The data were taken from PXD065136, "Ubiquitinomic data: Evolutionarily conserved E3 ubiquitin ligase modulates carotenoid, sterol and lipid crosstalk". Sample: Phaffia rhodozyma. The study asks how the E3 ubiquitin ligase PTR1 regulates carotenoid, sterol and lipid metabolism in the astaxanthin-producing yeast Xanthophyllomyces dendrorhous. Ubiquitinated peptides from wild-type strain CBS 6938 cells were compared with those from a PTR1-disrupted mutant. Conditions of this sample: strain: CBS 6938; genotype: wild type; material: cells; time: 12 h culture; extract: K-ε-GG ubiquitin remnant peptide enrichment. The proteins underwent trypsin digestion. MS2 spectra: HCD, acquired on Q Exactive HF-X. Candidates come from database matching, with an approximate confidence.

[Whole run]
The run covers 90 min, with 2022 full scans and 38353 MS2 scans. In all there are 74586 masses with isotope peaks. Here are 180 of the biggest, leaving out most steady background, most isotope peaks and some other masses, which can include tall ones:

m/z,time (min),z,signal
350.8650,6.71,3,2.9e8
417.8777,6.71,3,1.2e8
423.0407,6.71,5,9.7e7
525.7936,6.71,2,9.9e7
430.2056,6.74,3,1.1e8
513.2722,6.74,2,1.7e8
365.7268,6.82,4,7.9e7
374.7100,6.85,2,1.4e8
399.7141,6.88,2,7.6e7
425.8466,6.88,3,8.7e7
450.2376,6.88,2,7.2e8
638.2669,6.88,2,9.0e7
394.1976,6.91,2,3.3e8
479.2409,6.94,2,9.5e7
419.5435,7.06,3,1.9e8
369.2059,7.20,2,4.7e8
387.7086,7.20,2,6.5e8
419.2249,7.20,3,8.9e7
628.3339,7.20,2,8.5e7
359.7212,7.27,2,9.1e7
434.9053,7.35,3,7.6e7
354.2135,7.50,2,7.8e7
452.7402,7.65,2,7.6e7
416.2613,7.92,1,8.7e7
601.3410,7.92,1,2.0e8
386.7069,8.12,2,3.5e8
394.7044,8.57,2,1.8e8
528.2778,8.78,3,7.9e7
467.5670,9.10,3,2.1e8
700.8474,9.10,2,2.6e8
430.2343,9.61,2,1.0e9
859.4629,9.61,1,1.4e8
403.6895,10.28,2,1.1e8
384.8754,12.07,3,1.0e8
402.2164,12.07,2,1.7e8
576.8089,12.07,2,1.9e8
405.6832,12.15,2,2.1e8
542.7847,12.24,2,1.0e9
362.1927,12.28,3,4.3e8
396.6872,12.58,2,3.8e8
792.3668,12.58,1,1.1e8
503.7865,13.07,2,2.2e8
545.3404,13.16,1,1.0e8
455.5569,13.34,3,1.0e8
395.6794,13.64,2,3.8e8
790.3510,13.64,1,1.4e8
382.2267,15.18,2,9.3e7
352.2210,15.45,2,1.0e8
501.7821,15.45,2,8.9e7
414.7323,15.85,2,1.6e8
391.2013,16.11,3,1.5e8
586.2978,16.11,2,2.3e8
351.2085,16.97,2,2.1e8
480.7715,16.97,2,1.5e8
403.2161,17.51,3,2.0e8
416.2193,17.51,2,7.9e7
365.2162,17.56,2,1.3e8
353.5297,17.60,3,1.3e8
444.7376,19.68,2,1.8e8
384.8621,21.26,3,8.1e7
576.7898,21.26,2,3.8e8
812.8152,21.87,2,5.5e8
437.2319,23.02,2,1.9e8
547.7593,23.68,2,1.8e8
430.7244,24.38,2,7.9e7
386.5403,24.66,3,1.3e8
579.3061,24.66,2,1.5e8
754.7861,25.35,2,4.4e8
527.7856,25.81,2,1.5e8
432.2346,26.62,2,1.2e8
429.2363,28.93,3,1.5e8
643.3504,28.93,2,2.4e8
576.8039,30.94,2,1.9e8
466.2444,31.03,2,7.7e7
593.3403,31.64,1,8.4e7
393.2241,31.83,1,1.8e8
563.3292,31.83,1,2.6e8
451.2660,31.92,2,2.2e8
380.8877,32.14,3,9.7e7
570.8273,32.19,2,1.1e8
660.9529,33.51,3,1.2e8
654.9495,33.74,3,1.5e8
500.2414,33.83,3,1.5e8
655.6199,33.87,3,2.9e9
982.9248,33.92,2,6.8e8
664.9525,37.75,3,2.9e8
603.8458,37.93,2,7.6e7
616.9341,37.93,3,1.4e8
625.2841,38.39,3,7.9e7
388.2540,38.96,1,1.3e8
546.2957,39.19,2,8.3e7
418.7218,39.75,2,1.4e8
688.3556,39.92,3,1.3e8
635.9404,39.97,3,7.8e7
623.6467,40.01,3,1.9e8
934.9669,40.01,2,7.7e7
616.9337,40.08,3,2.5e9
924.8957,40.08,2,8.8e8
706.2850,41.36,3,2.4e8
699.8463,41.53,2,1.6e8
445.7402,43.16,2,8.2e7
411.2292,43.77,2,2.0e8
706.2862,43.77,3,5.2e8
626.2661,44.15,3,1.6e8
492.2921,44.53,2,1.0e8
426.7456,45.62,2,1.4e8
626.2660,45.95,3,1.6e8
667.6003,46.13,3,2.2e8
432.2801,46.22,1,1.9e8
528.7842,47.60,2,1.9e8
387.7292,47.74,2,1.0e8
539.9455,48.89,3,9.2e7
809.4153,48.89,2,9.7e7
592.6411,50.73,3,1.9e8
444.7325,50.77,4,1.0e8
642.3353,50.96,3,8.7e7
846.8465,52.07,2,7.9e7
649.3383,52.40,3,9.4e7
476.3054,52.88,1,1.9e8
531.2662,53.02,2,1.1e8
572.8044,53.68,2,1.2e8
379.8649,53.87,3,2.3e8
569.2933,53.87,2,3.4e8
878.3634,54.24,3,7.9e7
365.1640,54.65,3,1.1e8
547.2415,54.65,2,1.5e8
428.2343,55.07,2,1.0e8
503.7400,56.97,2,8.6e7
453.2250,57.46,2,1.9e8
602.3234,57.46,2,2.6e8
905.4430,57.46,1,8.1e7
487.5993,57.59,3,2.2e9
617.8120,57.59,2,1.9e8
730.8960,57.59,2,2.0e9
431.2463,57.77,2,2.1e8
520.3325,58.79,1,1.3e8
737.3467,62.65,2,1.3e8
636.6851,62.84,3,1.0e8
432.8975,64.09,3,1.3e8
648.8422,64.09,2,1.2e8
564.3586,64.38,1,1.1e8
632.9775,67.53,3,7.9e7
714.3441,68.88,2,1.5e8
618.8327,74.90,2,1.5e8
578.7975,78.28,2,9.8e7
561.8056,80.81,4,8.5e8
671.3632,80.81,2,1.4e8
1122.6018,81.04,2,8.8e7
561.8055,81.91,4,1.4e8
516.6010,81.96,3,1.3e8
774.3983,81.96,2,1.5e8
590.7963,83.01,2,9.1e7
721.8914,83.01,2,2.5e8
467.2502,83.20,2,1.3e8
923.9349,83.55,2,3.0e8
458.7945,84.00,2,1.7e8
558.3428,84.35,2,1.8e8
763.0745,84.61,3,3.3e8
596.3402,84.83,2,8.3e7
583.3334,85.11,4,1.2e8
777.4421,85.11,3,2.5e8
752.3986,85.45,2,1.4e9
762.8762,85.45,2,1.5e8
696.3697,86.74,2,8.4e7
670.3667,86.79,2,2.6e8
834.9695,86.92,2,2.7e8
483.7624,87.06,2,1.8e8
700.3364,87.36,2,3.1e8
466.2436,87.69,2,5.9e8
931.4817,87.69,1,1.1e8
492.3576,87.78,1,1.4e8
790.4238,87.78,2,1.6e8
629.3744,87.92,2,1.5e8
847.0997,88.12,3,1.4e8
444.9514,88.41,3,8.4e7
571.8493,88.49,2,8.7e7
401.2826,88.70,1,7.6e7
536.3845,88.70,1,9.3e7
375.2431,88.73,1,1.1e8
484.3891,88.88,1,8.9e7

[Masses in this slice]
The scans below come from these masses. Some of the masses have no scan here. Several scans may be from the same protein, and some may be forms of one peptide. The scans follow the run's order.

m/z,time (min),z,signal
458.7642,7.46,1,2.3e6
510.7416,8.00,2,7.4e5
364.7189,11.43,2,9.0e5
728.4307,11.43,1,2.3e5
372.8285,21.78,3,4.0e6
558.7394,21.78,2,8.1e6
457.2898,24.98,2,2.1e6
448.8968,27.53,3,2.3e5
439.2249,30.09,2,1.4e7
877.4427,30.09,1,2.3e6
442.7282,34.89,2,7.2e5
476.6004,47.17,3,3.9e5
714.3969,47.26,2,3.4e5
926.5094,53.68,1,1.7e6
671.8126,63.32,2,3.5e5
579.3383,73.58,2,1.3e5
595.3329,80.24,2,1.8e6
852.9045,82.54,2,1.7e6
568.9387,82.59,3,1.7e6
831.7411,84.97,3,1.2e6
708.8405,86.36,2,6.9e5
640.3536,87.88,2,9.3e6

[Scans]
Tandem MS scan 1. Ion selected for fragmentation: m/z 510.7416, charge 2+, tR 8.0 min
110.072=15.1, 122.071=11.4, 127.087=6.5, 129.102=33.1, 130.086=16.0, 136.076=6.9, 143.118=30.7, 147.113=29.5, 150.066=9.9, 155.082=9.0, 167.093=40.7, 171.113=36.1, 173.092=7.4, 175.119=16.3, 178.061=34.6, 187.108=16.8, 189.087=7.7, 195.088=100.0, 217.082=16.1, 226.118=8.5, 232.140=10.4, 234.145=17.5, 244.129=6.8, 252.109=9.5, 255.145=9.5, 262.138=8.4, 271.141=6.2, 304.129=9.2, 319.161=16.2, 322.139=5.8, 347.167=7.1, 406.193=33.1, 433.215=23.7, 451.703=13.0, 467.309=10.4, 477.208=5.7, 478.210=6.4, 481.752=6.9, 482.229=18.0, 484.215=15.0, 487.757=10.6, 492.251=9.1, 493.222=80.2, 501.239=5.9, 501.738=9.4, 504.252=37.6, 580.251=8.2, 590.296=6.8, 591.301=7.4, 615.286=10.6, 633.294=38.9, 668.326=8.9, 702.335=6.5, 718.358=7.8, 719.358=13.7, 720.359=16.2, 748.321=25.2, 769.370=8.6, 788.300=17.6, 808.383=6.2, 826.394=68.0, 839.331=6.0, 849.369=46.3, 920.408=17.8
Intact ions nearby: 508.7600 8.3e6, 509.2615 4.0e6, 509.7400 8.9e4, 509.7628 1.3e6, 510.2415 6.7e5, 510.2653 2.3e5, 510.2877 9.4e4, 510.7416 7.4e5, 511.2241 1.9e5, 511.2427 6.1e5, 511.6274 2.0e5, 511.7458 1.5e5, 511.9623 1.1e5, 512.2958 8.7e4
Peptide: GHGTYVSGDK
Probability: 99%
Runners-up: none
Source protein: Exosomal 3'-5' exoribonuclease complex, subunit Rrp4 (A0A0F7SLT2, Phaffia rhodozyma)
Peak assignments: immonium H at 110.072, y1-H2O at 129.102, y1-NH3 at 130.086, immonium Y at 136.076, y1 at 147.113, a2 at 167.093, b2 at 195.088, y2-H2O at 244.129, b3 at 252.109, y2 at 262.138, internal GTY-H2O at 304.129, y3 at 319.161, internal GTY at 322.139, y4 at 406.193, y9 2+ at 482.229, p-H2O 2+ at 501.738, b6 at 615.286, y6 at 668.326, y7 at 769.370, y8-H2O at 808.383, y8 at 826.394

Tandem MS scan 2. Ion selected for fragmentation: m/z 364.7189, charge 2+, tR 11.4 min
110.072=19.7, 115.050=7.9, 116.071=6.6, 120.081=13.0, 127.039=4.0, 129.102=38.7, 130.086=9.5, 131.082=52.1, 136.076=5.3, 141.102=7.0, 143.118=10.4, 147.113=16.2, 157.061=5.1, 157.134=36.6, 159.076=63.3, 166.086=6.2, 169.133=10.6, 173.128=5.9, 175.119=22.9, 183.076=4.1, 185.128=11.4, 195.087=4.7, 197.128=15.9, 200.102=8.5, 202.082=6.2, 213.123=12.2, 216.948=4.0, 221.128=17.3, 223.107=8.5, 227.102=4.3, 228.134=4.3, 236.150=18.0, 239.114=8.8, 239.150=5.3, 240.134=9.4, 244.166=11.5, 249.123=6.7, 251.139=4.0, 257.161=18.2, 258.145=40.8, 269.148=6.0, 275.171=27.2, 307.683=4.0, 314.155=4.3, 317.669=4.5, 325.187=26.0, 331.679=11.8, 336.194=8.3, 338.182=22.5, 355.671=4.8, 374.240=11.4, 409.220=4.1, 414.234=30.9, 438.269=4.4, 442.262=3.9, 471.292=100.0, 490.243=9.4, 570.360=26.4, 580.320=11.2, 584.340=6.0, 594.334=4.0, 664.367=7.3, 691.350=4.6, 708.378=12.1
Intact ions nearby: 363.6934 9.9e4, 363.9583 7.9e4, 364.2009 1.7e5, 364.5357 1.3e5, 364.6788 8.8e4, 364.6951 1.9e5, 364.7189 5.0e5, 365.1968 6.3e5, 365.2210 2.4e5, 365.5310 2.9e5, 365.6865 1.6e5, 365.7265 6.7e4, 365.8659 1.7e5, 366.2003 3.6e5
Peptide: SAVPVQK
Probability: 99%
Runners-up: none
Source protein: Thiamine biosynthetic bifunctional enzyme (A0A0F7SUP9, Phaffia rhodozyma)
Peak assignments: y1-H2O at 129.102, y1-NH3 at 130.086, a2 at 131.082, y1 at 147.113, b2 at 159.076, internal VP-CO at 169.133, internal VP at 197.128, internal VQ at 228.134, y4 2+ at 236.150, b3-H2O at 240.134, y2-H2O at 257.161, b3 at 258.145, y2 at 275.171, internal PVQ at 325.187, y3 at 374.240, y4 at 471.292, y5 at 570.360

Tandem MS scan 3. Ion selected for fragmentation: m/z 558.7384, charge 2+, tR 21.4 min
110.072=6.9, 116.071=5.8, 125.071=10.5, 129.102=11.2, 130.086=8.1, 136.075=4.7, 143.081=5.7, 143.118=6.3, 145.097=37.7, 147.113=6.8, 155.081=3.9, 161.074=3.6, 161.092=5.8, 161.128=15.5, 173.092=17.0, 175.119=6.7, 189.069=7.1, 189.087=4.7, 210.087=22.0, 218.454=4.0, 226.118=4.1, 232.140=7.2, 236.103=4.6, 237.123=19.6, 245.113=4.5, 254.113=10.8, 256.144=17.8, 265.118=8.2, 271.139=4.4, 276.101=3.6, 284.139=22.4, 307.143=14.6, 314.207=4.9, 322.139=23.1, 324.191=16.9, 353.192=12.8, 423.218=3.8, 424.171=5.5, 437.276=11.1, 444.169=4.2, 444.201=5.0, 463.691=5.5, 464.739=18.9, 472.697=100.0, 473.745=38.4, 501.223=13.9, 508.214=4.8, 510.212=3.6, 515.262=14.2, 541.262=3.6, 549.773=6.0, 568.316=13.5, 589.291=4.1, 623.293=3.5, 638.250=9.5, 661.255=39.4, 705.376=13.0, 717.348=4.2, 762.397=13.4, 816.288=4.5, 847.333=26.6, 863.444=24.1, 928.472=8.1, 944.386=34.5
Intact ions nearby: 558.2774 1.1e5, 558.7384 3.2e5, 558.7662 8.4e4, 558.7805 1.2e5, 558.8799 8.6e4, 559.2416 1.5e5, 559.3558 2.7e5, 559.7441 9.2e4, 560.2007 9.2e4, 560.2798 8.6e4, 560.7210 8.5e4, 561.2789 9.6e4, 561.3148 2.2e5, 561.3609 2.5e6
Peptide: TAPWC[Carbamidomethyl]GHC[Carbamidomethyl]K
Probability: 99%
Runners-up: none
Source protein: protein disulfide-isomerase (A0A0F7SW28, Phaffia rhodozyma)
Peak assignments: immonium H at 110.072, y1-H2O at 129.102, y1-NH3 at 130.086, a2 at 145.097, y1 at 147.113, b2-H2O at 155.081, b2 at 173.092, internal PW-CO at 256.144, internal PW at 284.139, y2 at 307.143, y6 2+ at 424.171, internal PWC[Carbamidomethyl] at 444.169, y3 at 444.201, y7 2+ at 472.697, y4 at 501.223, y8 2+ at 508.214, internal PWC[Carbamidomethyl]GH at 638.250, y5 at 661.255, y6 at 847.333, y7 at 944.386

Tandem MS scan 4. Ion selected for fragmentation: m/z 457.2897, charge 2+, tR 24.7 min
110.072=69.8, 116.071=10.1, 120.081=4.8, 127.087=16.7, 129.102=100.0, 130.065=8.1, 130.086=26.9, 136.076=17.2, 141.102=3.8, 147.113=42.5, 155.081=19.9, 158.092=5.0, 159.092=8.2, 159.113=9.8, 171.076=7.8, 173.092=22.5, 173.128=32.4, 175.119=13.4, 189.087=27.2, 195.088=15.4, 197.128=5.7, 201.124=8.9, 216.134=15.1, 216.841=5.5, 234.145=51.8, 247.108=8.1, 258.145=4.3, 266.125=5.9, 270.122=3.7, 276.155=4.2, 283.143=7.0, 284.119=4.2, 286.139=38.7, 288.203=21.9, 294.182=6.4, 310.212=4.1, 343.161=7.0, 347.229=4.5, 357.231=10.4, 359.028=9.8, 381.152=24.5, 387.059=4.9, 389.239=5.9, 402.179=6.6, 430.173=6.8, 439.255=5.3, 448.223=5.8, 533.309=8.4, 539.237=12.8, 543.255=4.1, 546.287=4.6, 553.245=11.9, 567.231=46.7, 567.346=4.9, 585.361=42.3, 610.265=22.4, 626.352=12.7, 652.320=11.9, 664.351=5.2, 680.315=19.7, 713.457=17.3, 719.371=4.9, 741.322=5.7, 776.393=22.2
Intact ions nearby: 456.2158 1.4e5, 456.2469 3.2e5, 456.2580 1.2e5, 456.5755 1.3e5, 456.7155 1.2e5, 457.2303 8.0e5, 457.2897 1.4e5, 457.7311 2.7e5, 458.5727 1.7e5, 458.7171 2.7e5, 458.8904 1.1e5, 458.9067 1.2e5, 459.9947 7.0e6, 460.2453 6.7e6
Peptide: SLKPVLEK
Probability: 80%
Runners-up: none
Source protein: protein disulfide-isomerase (A0A0F7SW28, Phaffia rhodozyma), if the peptide is right
Peak assignments: y1-H2O at 129.102, y1-NH3 at 130.086, y1 at 147.113, a2 at 173.128, b2 at 201.124, y2-H2O at 258.145, y2 at 276.155, y6 2+ at 357.231, y3 at 389.239, y5-H2O at 567.346, y5 at 585.361, y6 at 713.457
Likely also present: HGADWISK/2 at m/z 457.23, with b2 at 195.088, y2 at 234.145, b3 at 266.125, y3 at 347.229, b4 at 381.152, y4 at 533.309, b5 at 567.231, b6 at 680.315, y6 at 719.371, y7 at 776.393

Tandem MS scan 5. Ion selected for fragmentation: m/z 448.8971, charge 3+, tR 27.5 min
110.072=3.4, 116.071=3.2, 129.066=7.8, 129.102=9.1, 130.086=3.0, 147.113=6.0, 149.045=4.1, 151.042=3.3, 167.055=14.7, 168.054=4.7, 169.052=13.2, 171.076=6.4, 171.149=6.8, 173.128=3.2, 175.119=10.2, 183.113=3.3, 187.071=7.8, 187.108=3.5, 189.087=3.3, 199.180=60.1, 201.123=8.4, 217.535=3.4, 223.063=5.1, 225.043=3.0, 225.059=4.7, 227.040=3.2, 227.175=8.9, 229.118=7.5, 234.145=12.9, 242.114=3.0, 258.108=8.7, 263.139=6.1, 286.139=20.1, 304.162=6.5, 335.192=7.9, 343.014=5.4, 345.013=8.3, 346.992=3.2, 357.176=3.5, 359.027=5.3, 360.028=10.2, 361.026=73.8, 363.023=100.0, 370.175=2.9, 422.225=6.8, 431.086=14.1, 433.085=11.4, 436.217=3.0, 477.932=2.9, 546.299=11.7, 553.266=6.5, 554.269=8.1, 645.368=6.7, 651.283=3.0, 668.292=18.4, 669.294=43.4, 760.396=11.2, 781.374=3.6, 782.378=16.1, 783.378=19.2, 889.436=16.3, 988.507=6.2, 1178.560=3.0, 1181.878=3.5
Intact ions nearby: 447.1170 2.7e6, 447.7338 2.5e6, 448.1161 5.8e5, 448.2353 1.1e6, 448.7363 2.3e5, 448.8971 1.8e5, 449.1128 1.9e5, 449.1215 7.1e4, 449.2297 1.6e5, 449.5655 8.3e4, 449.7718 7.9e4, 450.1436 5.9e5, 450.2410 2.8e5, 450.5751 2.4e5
Peptide: AGEVVEDVK[GG]ER
Probability: 90%
Runners-up: none
Source protein: protein disulfide-isomerase (A0A0F7SW28, Phaffia rhodozyma)
Peak assignments: b2 at 129.066, y1 at 175.119, b3 at 258.108, y2 at 304.162, b4 at 357.176, y6-H2O 2+ at 436.217, y3 at 546.299, y4 at 645.368, y5 at 760.396, b8-H2O at 781.374, y6 at 889.436, y7 at 988.507
Likely also present: IIDMSTSK/2 at m/z 447.73, with y1 at 147.113, b2 at 227.175, y2 at 234.145, y3 at 335.192, y4 at 422.225, y5 at 553.266, y6 at 668.292

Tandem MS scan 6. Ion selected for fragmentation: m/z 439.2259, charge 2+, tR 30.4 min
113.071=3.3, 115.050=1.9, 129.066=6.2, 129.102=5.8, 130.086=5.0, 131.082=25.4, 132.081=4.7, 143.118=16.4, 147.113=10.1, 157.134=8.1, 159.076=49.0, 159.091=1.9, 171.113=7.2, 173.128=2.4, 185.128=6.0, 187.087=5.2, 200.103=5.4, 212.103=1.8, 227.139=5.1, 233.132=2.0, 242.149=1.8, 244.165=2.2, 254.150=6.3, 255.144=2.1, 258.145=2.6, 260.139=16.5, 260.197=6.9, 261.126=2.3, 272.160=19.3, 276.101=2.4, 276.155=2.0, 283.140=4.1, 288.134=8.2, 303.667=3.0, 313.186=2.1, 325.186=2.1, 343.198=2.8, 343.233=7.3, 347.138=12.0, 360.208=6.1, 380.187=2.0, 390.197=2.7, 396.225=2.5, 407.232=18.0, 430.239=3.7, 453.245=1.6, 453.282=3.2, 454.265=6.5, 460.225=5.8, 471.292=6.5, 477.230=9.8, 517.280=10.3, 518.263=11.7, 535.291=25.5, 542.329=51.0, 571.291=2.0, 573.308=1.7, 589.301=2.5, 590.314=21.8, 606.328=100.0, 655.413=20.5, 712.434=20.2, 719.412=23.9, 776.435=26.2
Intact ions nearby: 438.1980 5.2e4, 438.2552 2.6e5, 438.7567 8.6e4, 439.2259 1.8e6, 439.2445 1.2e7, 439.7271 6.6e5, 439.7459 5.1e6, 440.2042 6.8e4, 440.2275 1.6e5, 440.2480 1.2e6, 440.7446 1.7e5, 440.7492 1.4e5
Peptide: TWISNEK
Probability: 90%
Runners-up: none
Source protein: protein disulfide-isomerase (A0A0F7SW28, Phaffia rhodozyma)
Peak assignments: y1-H2O at 129.102, y1-NH3 at 130.086, y1 at 147.113, immonium W at 159.091, y2-H2O at 258.145, a2 at 260.139, y2 at 276.155, b2 at 288.134, y6-NH3 2+ at 380.187, y3 at 390.197, y4 at 477.230, y5 at 590.314

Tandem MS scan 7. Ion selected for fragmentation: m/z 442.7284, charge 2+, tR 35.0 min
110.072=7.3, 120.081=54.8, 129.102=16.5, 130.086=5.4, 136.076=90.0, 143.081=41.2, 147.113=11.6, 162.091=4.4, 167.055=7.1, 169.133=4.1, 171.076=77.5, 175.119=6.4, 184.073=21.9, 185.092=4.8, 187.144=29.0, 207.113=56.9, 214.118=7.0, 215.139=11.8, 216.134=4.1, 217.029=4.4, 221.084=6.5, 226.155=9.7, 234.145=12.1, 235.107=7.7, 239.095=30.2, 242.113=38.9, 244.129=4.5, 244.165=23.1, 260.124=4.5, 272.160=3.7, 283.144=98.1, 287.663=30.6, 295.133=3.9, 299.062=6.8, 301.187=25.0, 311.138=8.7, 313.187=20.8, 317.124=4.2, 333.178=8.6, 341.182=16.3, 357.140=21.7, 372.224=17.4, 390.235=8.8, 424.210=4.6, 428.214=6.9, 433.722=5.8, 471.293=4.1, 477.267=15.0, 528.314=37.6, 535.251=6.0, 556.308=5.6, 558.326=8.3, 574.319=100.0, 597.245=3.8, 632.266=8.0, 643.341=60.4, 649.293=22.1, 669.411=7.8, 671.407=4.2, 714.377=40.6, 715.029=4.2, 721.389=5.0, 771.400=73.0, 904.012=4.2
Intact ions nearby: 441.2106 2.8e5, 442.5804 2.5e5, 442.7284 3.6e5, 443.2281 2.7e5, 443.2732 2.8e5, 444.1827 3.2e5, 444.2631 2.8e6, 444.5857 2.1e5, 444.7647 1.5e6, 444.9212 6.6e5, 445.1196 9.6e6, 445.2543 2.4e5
Peptide: YFPSGVSK
Probability: 99%
Runners-up: none
Source protein: protein disulfide-isomerase (A0A0F7SW28, Phaffia rhodozyma)
Peak assignments: immonium F at 120.081, y1-H2O at 129.102, y1-NH3 at 130.086, immonium Y at 136.076, y1 at 147.113, y2-H2O at 216.134, y2 at 234.145, internal PSG at 242.113, internal SGV at 244.129, a2 at 283.144, y6 2+ at 287.663, b2 at 311.138, internal PSGV at 341.182, y4-H2O at 372.224, y4 at 390.235, internal PSGVS at 428.214, p-H2O 2+ at 433.722, y5 at 477.267, y6-H2O at 556.308, y6 at 574.319, y7 at 721.389

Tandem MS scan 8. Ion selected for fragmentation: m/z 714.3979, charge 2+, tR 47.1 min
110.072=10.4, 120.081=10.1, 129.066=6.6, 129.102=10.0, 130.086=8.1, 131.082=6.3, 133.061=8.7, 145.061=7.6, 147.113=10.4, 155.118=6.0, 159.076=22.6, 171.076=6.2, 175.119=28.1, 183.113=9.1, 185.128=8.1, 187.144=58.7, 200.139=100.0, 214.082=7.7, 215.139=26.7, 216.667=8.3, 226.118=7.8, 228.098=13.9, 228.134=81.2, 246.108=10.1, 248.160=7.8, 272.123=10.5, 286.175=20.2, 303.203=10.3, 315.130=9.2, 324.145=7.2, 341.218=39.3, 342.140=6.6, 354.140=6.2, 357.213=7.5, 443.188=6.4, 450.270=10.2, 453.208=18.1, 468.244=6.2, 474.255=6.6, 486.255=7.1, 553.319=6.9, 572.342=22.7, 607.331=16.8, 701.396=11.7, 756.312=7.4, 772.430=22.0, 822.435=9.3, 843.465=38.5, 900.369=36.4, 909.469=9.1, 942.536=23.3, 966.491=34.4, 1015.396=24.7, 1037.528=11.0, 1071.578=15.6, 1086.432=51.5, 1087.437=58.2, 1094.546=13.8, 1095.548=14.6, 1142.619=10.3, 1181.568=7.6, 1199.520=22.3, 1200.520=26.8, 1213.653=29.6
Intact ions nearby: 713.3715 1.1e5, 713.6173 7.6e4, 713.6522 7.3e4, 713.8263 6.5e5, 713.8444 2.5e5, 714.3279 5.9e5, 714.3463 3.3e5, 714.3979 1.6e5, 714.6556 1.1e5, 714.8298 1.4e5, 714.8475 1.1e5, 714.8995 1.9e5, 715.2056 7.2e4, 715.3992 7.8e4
Peptide: TIAAEVAAARPETK
Probability: 99%
Runners-up: none
Source protein: Thiamine biosynthetic bifunctional enzyme (A0A0F7SUP9, Phaffia rhodozyma)
Peak assignments: y1-H2O at 129.102, y1-NH3 at 130.086, y1 at 147.113, a2 at 187.144, b2 at 215.139, y2 at 248.160, internal AAE at 272.123, b3 at 286.175, b4 at 357.213, b5-H2O at 468.244, y4 at 474.255, b5 at 486.255, y12 2+ at 607.331, y6 at 701.396, y7 at 772.430, y8 at 843.465, y9 at 942.536, y10 at 1071.578, y11 at 1142.619, y12 at 1213.653

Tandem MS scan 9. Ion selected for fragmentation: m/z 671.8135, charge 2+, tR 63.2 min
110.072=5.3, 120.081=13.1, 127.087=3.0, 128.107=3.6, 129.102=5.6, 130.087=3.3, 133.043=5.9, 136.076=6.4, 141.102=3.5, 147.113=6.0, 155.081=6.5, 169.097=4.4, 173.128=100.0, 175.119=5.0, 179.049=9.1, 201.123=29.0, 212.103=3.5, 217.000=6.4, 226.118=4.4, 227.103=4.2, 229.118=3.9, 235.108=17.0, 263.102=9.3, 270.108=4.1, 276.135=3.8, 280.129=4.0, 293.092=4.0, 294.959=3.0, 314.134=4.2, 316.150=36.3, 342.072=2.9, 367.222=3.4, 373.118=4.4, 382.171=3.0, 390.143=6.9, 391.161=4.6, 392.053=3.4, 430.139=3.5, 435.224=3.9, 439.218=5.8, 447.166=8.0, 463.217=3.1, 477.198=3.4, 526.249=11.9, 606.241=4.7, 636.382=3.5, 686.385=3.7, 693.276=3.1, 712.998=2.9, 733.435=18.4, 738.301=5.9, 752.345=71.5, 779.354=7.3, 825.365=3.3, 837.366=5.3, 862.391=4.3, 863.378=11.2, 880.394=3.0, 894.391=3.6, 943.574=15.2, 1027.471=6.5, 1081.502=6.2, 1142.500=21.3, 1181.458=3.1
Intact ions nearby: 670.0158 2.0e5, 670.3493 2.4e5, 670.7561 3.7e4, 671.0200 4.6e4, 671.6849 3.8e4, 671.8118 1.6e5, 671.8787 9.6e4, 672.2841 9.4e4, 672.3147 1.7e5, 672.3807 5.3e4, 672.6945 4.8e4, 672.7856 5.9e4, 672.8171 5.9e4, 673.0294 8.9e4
Peptide: SIDFQPESYEK
Probability: 99%
Runners-up: none
Source protein: protein disulfide-isomerase (A0A0F7SW28, Phaffia rhodozyma)
Peak assignments: immonium F at 120.081, y1-H2O at 129.102, y1-NH3 at 130.087, immonium Y at 136.076, y1 at 147.113, a2 at 173.128, b2 at 201.123, internal QP at 226.118, internal PE at 227.103, internal ID at 229.118, internal DF-CO at 235.108, internal DF at 263.102, internal FQ at 276.135, internal PES at 314.134, b3 at 316.150, internal DFQ at 391.161, a4 at 435.224, y3 at 439.218, b4 at 463.217, internal PESY at 477.198, y4 at 526.249, internal PESYE at 606.241, y6 at 752.345, y7-H2O at 862.391, y7-NH3 at 863.378, y8 at 1027.471, y9 at 1142.500

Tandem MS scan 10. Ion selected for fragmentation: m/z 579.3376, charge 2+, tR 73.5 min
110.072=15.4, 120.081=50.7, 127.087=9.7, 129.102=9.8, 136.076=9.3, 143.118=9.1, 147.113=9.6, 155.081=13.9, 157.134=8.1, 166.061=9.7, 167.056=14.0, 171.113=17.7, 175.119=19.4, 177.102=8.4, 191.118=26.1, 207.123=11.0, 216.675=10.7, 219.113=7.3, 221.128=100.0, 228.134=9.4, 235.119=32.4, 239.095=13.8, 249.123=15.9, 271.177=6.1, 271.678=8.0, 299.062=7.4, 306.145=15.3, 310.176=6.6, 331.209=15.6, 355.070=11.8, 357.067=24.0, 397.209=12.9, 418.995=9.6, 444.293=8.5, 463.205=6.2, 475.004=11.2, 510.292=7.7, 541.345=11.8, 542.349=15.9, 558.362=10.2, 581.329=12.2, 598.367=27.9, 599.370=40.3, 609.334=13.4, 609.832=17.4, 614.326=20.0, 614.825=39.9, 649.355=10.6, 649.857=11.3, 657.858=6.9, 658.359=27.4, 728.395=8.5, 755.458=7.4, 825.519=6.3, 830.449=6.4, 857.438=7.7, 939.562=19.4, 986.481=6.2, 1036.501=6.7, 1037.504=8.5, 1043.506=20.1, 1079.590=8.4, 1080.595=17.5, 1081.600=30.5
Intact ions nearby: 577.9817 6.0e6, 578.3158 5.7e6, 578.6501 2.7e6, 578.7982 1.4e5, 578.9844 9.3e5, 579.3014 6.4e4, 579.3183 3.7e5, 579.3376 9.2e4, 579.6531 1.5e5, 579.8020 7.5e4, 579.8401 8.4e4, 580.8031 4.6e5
Peptide: AFGGPAVAIGGIK
Probability: 90%
Runners-up: none
Source protein: Thiamine biosynthetic bifunctional enzyme (A0A0F7SUP9, Phaffia rhodozyma)
Peak assignments: immonium F at 120.081, y1-H2O at 129.102, y1 at 147.113, a2 at 191.118, b2 at 219.113, y6 at 558.362, y9 at 825.519, y11 at 939.562

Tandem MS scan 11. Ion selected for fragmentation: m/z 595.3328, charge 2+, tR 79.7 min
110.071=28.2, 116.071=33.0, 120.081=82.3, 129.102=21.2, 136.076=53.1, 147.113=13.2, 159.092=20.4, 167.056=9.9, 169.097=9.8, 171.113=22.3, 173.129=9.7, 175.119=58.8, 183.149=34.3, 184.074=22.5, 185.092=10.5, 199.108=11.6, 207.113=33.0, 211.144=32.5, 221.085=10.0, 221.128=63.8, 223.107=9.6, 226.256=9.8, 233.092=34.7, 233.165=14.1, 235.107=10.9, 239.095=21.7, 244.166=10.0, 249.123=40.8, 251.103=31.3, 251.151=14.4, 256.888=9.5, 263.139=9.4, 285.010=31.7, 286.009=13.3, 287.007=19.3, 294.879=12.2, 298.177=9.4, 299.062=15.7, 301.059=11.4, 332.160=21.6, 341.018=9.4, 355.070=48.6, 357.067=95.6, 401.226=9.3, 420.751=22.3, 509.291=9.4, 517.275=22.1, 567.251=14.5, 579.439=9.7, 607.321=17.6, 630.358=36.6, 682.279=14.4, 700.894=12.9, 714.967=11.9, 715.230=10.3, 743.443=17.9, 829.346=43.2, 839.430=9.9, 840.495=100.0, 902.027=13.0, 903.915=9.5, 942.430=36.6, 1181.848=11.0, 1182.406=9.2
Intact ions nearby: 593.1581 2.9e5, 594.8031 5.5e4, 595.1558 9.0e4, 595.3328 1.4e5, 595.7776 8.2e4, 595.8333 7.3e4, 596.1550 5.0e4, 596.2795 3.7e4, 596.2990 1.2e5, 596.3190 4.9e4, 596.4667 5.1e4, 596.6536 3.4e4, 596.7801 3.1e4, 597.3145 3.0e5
Peptide: YSVPLIINDR
Probability: 98%
Runners-up: none
Source protein: Thiamine biosynthetic bifunctional enzyme (A0A0F7SUP9, Phaffia rhodozyma)
Peak assignments: immonium Y at 136.076, y1 at 175.119, a2 at 223.107, b2-H2O at 233.092, b2 at 251.103, b3-H2O at 332.160, y7 2+ at 420.751, y4 at 517.275, y5 at 630.358, y6 at 743.443, y7 at 840.495
Likely also present: TFIFDYNDR/2 at m/z 595.78, with b2 at 249.123, y4 at 567.251, y5 at 682.279, y6 at 829.346, y7 at 942.430

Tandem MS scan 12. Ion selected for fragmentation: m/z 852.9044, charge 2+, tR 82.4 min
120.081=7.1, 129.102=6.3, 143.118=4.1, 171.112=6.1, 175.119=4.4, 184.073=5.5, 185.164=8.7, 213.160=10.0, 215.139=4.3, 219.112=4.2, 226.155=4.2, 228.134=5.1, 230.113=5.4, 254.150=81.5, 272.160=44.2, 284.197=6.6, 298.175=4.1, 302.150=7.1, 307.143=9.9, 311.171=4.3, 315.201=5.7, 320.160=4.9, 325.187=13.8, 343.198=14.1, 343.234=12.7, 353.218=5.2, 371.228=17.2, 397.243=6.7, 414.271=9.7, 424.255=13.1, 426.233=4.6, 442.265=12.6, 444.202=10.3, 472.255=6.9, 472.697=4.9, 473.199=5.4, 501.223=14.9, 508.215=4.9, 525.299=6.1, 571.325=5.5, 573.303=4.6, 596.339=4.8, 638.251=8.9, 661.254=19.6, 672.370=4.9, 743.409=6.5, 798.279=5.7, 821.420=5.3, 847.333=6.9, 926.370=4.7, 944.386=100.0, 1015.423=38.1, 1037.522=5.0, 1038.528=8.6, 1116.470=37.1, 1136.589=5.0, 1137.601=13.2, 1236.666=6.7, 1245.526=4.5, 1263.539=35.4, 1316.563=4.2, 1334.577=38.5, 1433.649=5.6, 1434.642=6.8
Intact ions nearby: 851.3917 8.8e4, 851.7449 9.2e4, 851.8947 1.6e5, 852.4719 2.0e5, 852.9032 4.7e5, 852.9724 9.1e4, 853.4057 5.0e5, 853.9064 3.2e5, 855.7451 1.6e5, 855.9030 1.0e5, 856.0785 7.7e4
Against scan 3, this peptide measures about 588.33 Da heavier. The peaks in common include scan 3's y2, y3, y4, y5, y6, y7, y7 2+ and y8 2+.
Peptide: GTLVAFTAPWC[Carbamidomethyl]GHC[Carbamidomethyl]K
Probability: 99%
Runners-up: none
Source protein: protein disulfide-isomerase (A0A0F7SW28, Phaffia rhodozyma)
Peak assignments: immonium F at 120.081, y1-H2O at 129.102, internal VA-CO at 143.118, internal VA at 171.112, internal LV-CO at 185.164, internal LV at 213.160, internal TL at 215.139, internal AF at 219.112, b3-H2O at 254.150, b3 at 272.160, internal LVA at 284.197, internal AFT-H2O at 302.150, y2 at 307.143, internal AFT at 320.160, a4 at 343.234, b4-H2O at 353.218, b4 at 371.228, a5 at 414.271, b5-H2O at 424.255, b5 at 442.265, y3 at 444.202, y7 2+ at 472.697, y7 2+ M+1 at 473.199, y4 at 501.223, y8 2+ at 508.215, b6-H2O at 571.325, internal PWC[Carbamidomethyl]GH at 638.251, y5 at 661.254, b7-H2O at 672.370, b8-H2O at 743.409, internal PWC[Carbamidomethyl]GHC[Carbamidomethyl] at 798.279, y6 at 847.333, y7 at 944.386, y8 at 1015.423, y9 at 1116.470, y10-H2O at 1245.526, y10 at 1263.539, y11-H2O at 1316.563, y11 at 1334.577, y12 at 1433.649, y12 M+1 at 1434.642

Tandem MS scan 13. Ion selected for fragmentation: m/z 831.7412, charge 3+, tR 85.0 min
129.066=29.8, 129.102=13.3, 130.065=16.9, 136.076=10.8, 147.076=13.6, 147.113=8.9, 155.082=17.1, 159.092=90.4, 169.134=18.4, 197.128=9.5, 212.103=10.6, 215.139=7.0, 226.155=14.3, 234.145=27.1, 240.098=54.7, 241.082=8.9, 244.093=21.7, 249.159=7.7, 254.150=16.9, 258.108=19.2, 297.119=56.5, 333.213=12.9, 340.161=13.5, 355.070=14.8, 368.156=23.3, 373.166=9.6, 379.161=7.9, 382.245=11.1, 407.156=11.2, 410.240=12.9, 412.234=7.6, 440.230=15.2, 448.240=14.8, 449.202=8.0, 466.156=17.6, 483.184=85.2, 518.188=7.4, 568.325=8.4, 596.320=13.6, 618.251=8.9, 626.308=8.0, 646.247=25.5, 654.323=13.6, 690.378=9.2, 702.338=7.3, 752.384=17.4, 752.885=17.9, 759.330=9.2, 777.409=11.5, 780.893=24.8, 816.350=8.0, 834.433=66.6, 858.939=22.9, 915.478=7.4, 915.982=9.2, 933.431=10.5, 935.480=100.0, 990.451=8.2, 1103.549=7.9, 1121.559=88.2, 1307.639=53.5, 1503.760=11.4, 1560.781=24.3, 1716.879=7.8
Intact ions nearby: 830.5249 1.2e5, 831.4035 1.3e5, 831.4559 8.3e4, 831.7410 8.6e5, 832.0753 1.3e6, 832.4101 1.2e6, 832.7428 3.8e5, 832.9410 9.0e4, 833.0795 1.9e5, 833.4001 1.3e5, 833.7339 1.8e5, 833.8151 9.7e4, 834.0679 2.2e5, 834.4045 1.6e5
Peptide: EQGADYIGVGPVWWTGSK[GG]DVSK
Probability: 99%
Runners-up: none
Source protein: Thiamine biosynthetic bifunctional enzyme (A0A0F7SUP9, Phaffia rhodozyma)
Peak assignments: internal GA at 129.066, y1-H2O at 129.102, immonium Y at 136.076, y1 at 147.113, internal GP at 155.082, immonium W at 159.092, internal PV-CO at 169.134, internal PV at 197.128, y2 at 234.145, b2-H2O at 240.098, b2-NH3 at 241.082, internal GAD at 244.093, internal VGP at 254.150, b2 at 258.108, b3-H2O at 297.119, y3 at 333.213, b4-H2O at 368.156, internal WW at 373.166, internal GADY at 407.156, internal GPVW at 440.230, y4 at 448.240, internal DYIG at 449.202, b5-H2O at 483.184, b6-H2O at 646.247, y10 2+ at 654.323, y5 at 690.378, y12 2+ at 752.384, y12 2+ M+1 at 752.885, b7-H2O at 759.330, y6 at 777.409, y13 2+ at 780.893, b8-H2O at 816.350, y7 at 834.433, y15 2+ at 858.939, y16 2+ at 915.478, y16 2+ M+1 at 915.982, b9 at 933.431, y8 at 935.480, b10 at 990.451, y9-H2O at 1103.549, y9 at 1121.559, y10 at 1307.639, y12 at 1503.760, y13 at 1560.781, y15 at 1716.879

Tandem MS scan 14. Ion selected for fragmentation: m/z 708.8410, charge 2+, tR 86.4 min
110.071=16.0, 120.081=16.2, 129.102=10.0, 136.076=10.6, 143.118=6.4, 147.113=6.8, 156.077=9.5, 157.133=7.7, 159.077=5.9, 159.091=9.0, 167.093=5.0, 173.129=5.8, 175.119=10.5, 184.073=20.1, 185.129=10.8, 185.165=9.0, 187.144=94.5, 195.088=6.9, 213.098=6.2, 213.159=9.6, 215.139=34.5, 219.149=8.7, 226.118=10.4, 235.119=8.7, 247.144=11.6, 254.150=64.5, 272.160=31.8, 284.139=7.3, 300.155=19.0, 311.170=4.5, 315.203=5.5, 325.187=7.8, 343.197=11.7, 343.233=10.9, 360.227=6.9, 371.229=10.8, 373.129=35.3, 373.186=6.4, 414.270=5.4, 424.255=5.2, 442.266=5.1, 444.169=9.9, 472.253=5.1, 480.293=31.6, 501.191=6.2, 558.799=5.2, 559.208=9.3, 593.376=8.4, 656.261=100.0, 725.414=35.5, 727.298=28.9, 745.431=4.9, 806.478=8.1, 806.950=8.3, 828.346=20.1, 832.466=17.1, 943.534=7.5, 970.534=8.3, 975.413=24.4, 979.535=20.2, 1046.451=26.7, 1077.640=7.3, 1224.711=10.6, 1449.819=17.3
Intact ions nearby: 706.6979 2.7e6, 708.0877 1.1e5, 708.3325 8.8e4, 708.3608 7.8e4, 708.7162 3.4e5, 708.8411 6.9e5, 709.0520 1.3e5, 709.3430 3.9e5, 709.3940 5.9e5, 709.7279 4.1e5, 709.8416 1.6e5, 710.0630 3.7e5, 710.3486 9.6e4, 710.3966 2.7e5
Compared with scan 12, this peptide measures about 288.13 Da lighter. The peaks in common include scan 12's b3, b4 and b5. Shifted by that mass: that scan's y3 to 156.077 (y1 here), y4 to 213.098 (y2 here), y5 to 373.129 (y3 here), y6 to 559.208 (y4 here), y7 to 656.261 (y5 here).
Peptide: GTLVAFTAPWC[Carbamidomethyl]GH
Probability: 99%
Runners-up: none
Source protein: protein disulfide-isomerase (A0A0F7SW28, Phaffia rhodozyma)
Peak assignments: immonium H at 110.071, immonium F at 120.081, y1 at 156.077, b2 at 159.077, immonium W at 159.091, internal LV-CO at 185.165, internal TL-CO at 187.144, y2-H2O at 195.088, y2 at 213.098, internal LV at 213.159, internal TL at 215.139, b3-H2O at 254.150, b3 at 272.160, internal PW at 284.139, a4 at 343.233, b4 at 371.229, y3 at 373.129, a5 at 414.270, b5-H2O at 424.255, b5 at 442.266, internal PWC[Carbamidomethyl] at 444.169, internal PWC[Carbamidomethyl]G at 501.191, y4 at 559.208, y5 at 656.261, y6 at 727.298, y7 at 828.346, y8 at 975.413, y9 at 1046.451

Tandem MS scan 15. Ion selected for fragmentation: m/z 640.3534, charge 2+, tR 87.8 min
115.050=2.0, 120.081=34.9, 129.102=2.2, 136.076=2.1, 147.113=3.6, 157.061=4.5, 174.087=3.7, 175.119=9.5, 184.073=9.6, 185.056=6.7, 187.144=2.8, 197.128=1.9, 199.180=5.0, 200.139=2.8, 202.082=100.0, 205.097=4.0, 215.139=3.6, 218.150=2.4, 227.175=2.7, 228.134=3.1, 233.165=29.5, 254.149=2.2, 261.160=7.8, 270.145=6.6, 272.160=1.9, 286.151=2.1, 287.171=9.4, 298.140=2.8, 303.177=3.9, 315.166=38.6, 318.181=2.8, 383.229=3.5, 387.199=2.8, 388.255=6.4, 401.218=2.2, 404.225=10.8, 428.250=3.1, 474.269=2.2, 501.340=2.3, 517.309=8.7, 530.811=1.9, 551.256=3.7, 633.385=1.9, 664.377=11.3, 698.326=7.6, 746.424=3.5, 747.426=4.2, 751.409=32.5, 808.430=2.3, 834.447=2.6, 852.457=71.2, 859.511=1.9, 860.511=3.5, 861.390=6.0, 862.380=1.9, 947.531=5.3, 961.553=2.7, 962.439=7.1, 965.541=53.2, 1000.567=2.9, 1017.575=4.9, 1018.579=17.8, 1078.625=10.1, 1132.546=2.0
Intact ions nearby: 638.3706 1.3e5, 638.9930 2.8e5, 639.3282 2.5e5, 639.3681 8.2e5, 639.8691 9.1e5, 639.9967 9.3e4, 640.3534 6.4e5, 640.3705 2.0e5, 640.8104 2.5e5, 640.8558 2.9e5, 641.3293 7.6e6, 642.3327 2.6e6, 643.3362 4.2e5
Peptide: SNILTSFLTQR
Probability: 99%
Runners-up: none
Source protein: protein disulfide-isomerase (A0A0F7SW28, Phaffia rhodozyma)
Peak assignments: immonium F at 120.081, a2 at 174.087, y1 at 175.119, b2-H2O at 184.073, b2-NH3 at 185.056, internal LT-CO at 187.144, internal LT-H2O at 197.128, internal IL-CO at 199.180, internal NI-CO at 200.139, b2 at 202.082, internal LT at 215.139, internal IL at 227.175, internal NI at 228.134, internal FL-CO at 233.165, internal FL at 261.160, y2-NH3 at 286.151, a3 at 287.171, b3-NH3 at 298.140, y2 at 303.177, b3 at 315.166, y3-NH3 at 387.199, y3 at 404.225, b4 at 428.250, y8-H2O 2+ at 474.269, y4 at 517.309, y9-H2O 2+ at 530.811, y5 at 664.377, y6 at 751.409, y7-H2O at 834.447, y7 at 852.457, y8-H2O at 947.531, y8 at 965.541, y9 at 1078.625

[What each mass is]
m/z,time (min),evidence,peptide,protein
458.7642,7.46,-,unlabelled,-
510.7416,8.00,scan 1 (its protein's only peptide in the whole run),GHGTYVSGDK,"Exosomal 3'-5' exoribonuclease complex, subunit Rrp4 (A0A0F7SLT2) (rests on one peptide)"
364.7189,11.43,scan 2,SAVPVQK,Thiamine biosynthetic bifunctional enzyme (A0A0F7SUP9)
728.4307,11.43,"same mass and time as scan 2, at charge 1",SAVPVQK,Thiamine biosynthetic bifunctional enzyme (A0A0F7SUP9)
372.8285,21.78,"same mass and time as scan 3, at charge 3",TAPWC[Carbamidomethyl]GHC[Carbamidomethyl]K,protein disulfide-isomerase (A0A0F7SW28)
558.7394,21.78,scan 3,TAPWC[Carbamidomethyl]GHC[Carbamidomethyl]K,protein disulfide-isomerase (A0A0F7SW28)
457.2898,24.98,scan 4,SLKPVLEK (uncertain),"protein disulfide-isomerase (A0A0F7SW28), if the peptide is right"
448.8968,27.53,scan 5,AGEVVEDVK[GG]ER,protein disulfide-isomerase (A0A0F7SW28)
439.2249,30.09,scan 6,TWISNEK,protein disulfide-isomerase (A0A0F7SW28)
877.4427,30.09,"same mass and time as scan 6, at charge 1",TWISNEK,protein disulfide-isomerase (A0A0F7SW28)
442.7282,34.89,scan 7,YFPSGVSK,protein disulfide-isomerase (A0A0F7SW28)
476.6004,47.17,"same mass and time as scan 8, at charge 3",TIAAEVAAARPETK,Thiamine biosynthetic bifunctional enzyme (A0A0F7SUP9)
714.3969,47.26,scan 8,TIAAEVAAARPETK,Thiamine biosynthetic bifunctional enzyme (A0A0F7SUP9)
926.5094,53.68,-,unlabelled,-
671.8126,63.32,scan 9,SIDFQPESYEK,protein disulfide-isomerase (A0A0F7SW28)
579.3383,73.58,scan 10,AFGGPAVAIGGIK,Thiamine biosynthetic bifunctional enzyme (A0A0F7SUP9)
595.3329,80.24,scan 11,YSVPLIINDR,Thiamine biosynthetic bifunctional enzyme (A0A0F7SUP9)
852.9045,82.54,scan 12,GTLVAFTAPWC[Carbamidomethyl]GHC[Carbamidomethyl]K,protein disulfide-isomerase (A0A0F7SW28)
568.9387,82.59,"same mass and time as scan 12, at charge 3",GTLVAFTAPWC[Carbamidomethyl]GHC[Carbamidomethyl]K,protein disulfide-isomerase (A0A0F7SW28)
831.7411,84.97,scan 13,EQGADYIGVGPVWWTGSK[GG]DVSK,Thiamine biosynthetic bifunctional enzyme (A0A0F7SUP9)
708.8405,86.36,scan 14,GTLVAFTAPWC[Carbamidomethyl]GH,protein disulfide-isomerase (A0A0F7SW28)
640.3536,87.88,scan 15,SNILTSFLTQR,protein disulfide-isomerase (A0A0F7SW28)

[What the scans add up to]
- Scans 2, 8, 10, 11 and 13: 5 peptides of Thiamine biosynthetic bifunctional enzyme (A0A0F7SUP9, Phaffia rhodozyma). These scans cover residues 138-147, 206-227, 242-254, 299-305 and 555-568 of its 886 residues.
- Scans 3, 5, 6, 7, 9, 12, 14 and 15: 8 peptides of protein disulfide-isomerase (A0A0F7SW28, Phaffia rhodozyma). These scans cover residues 155-169, 217-235, 328-334, 358-368 and 394-404 of its 409 residues. Scan 4 may belong here too.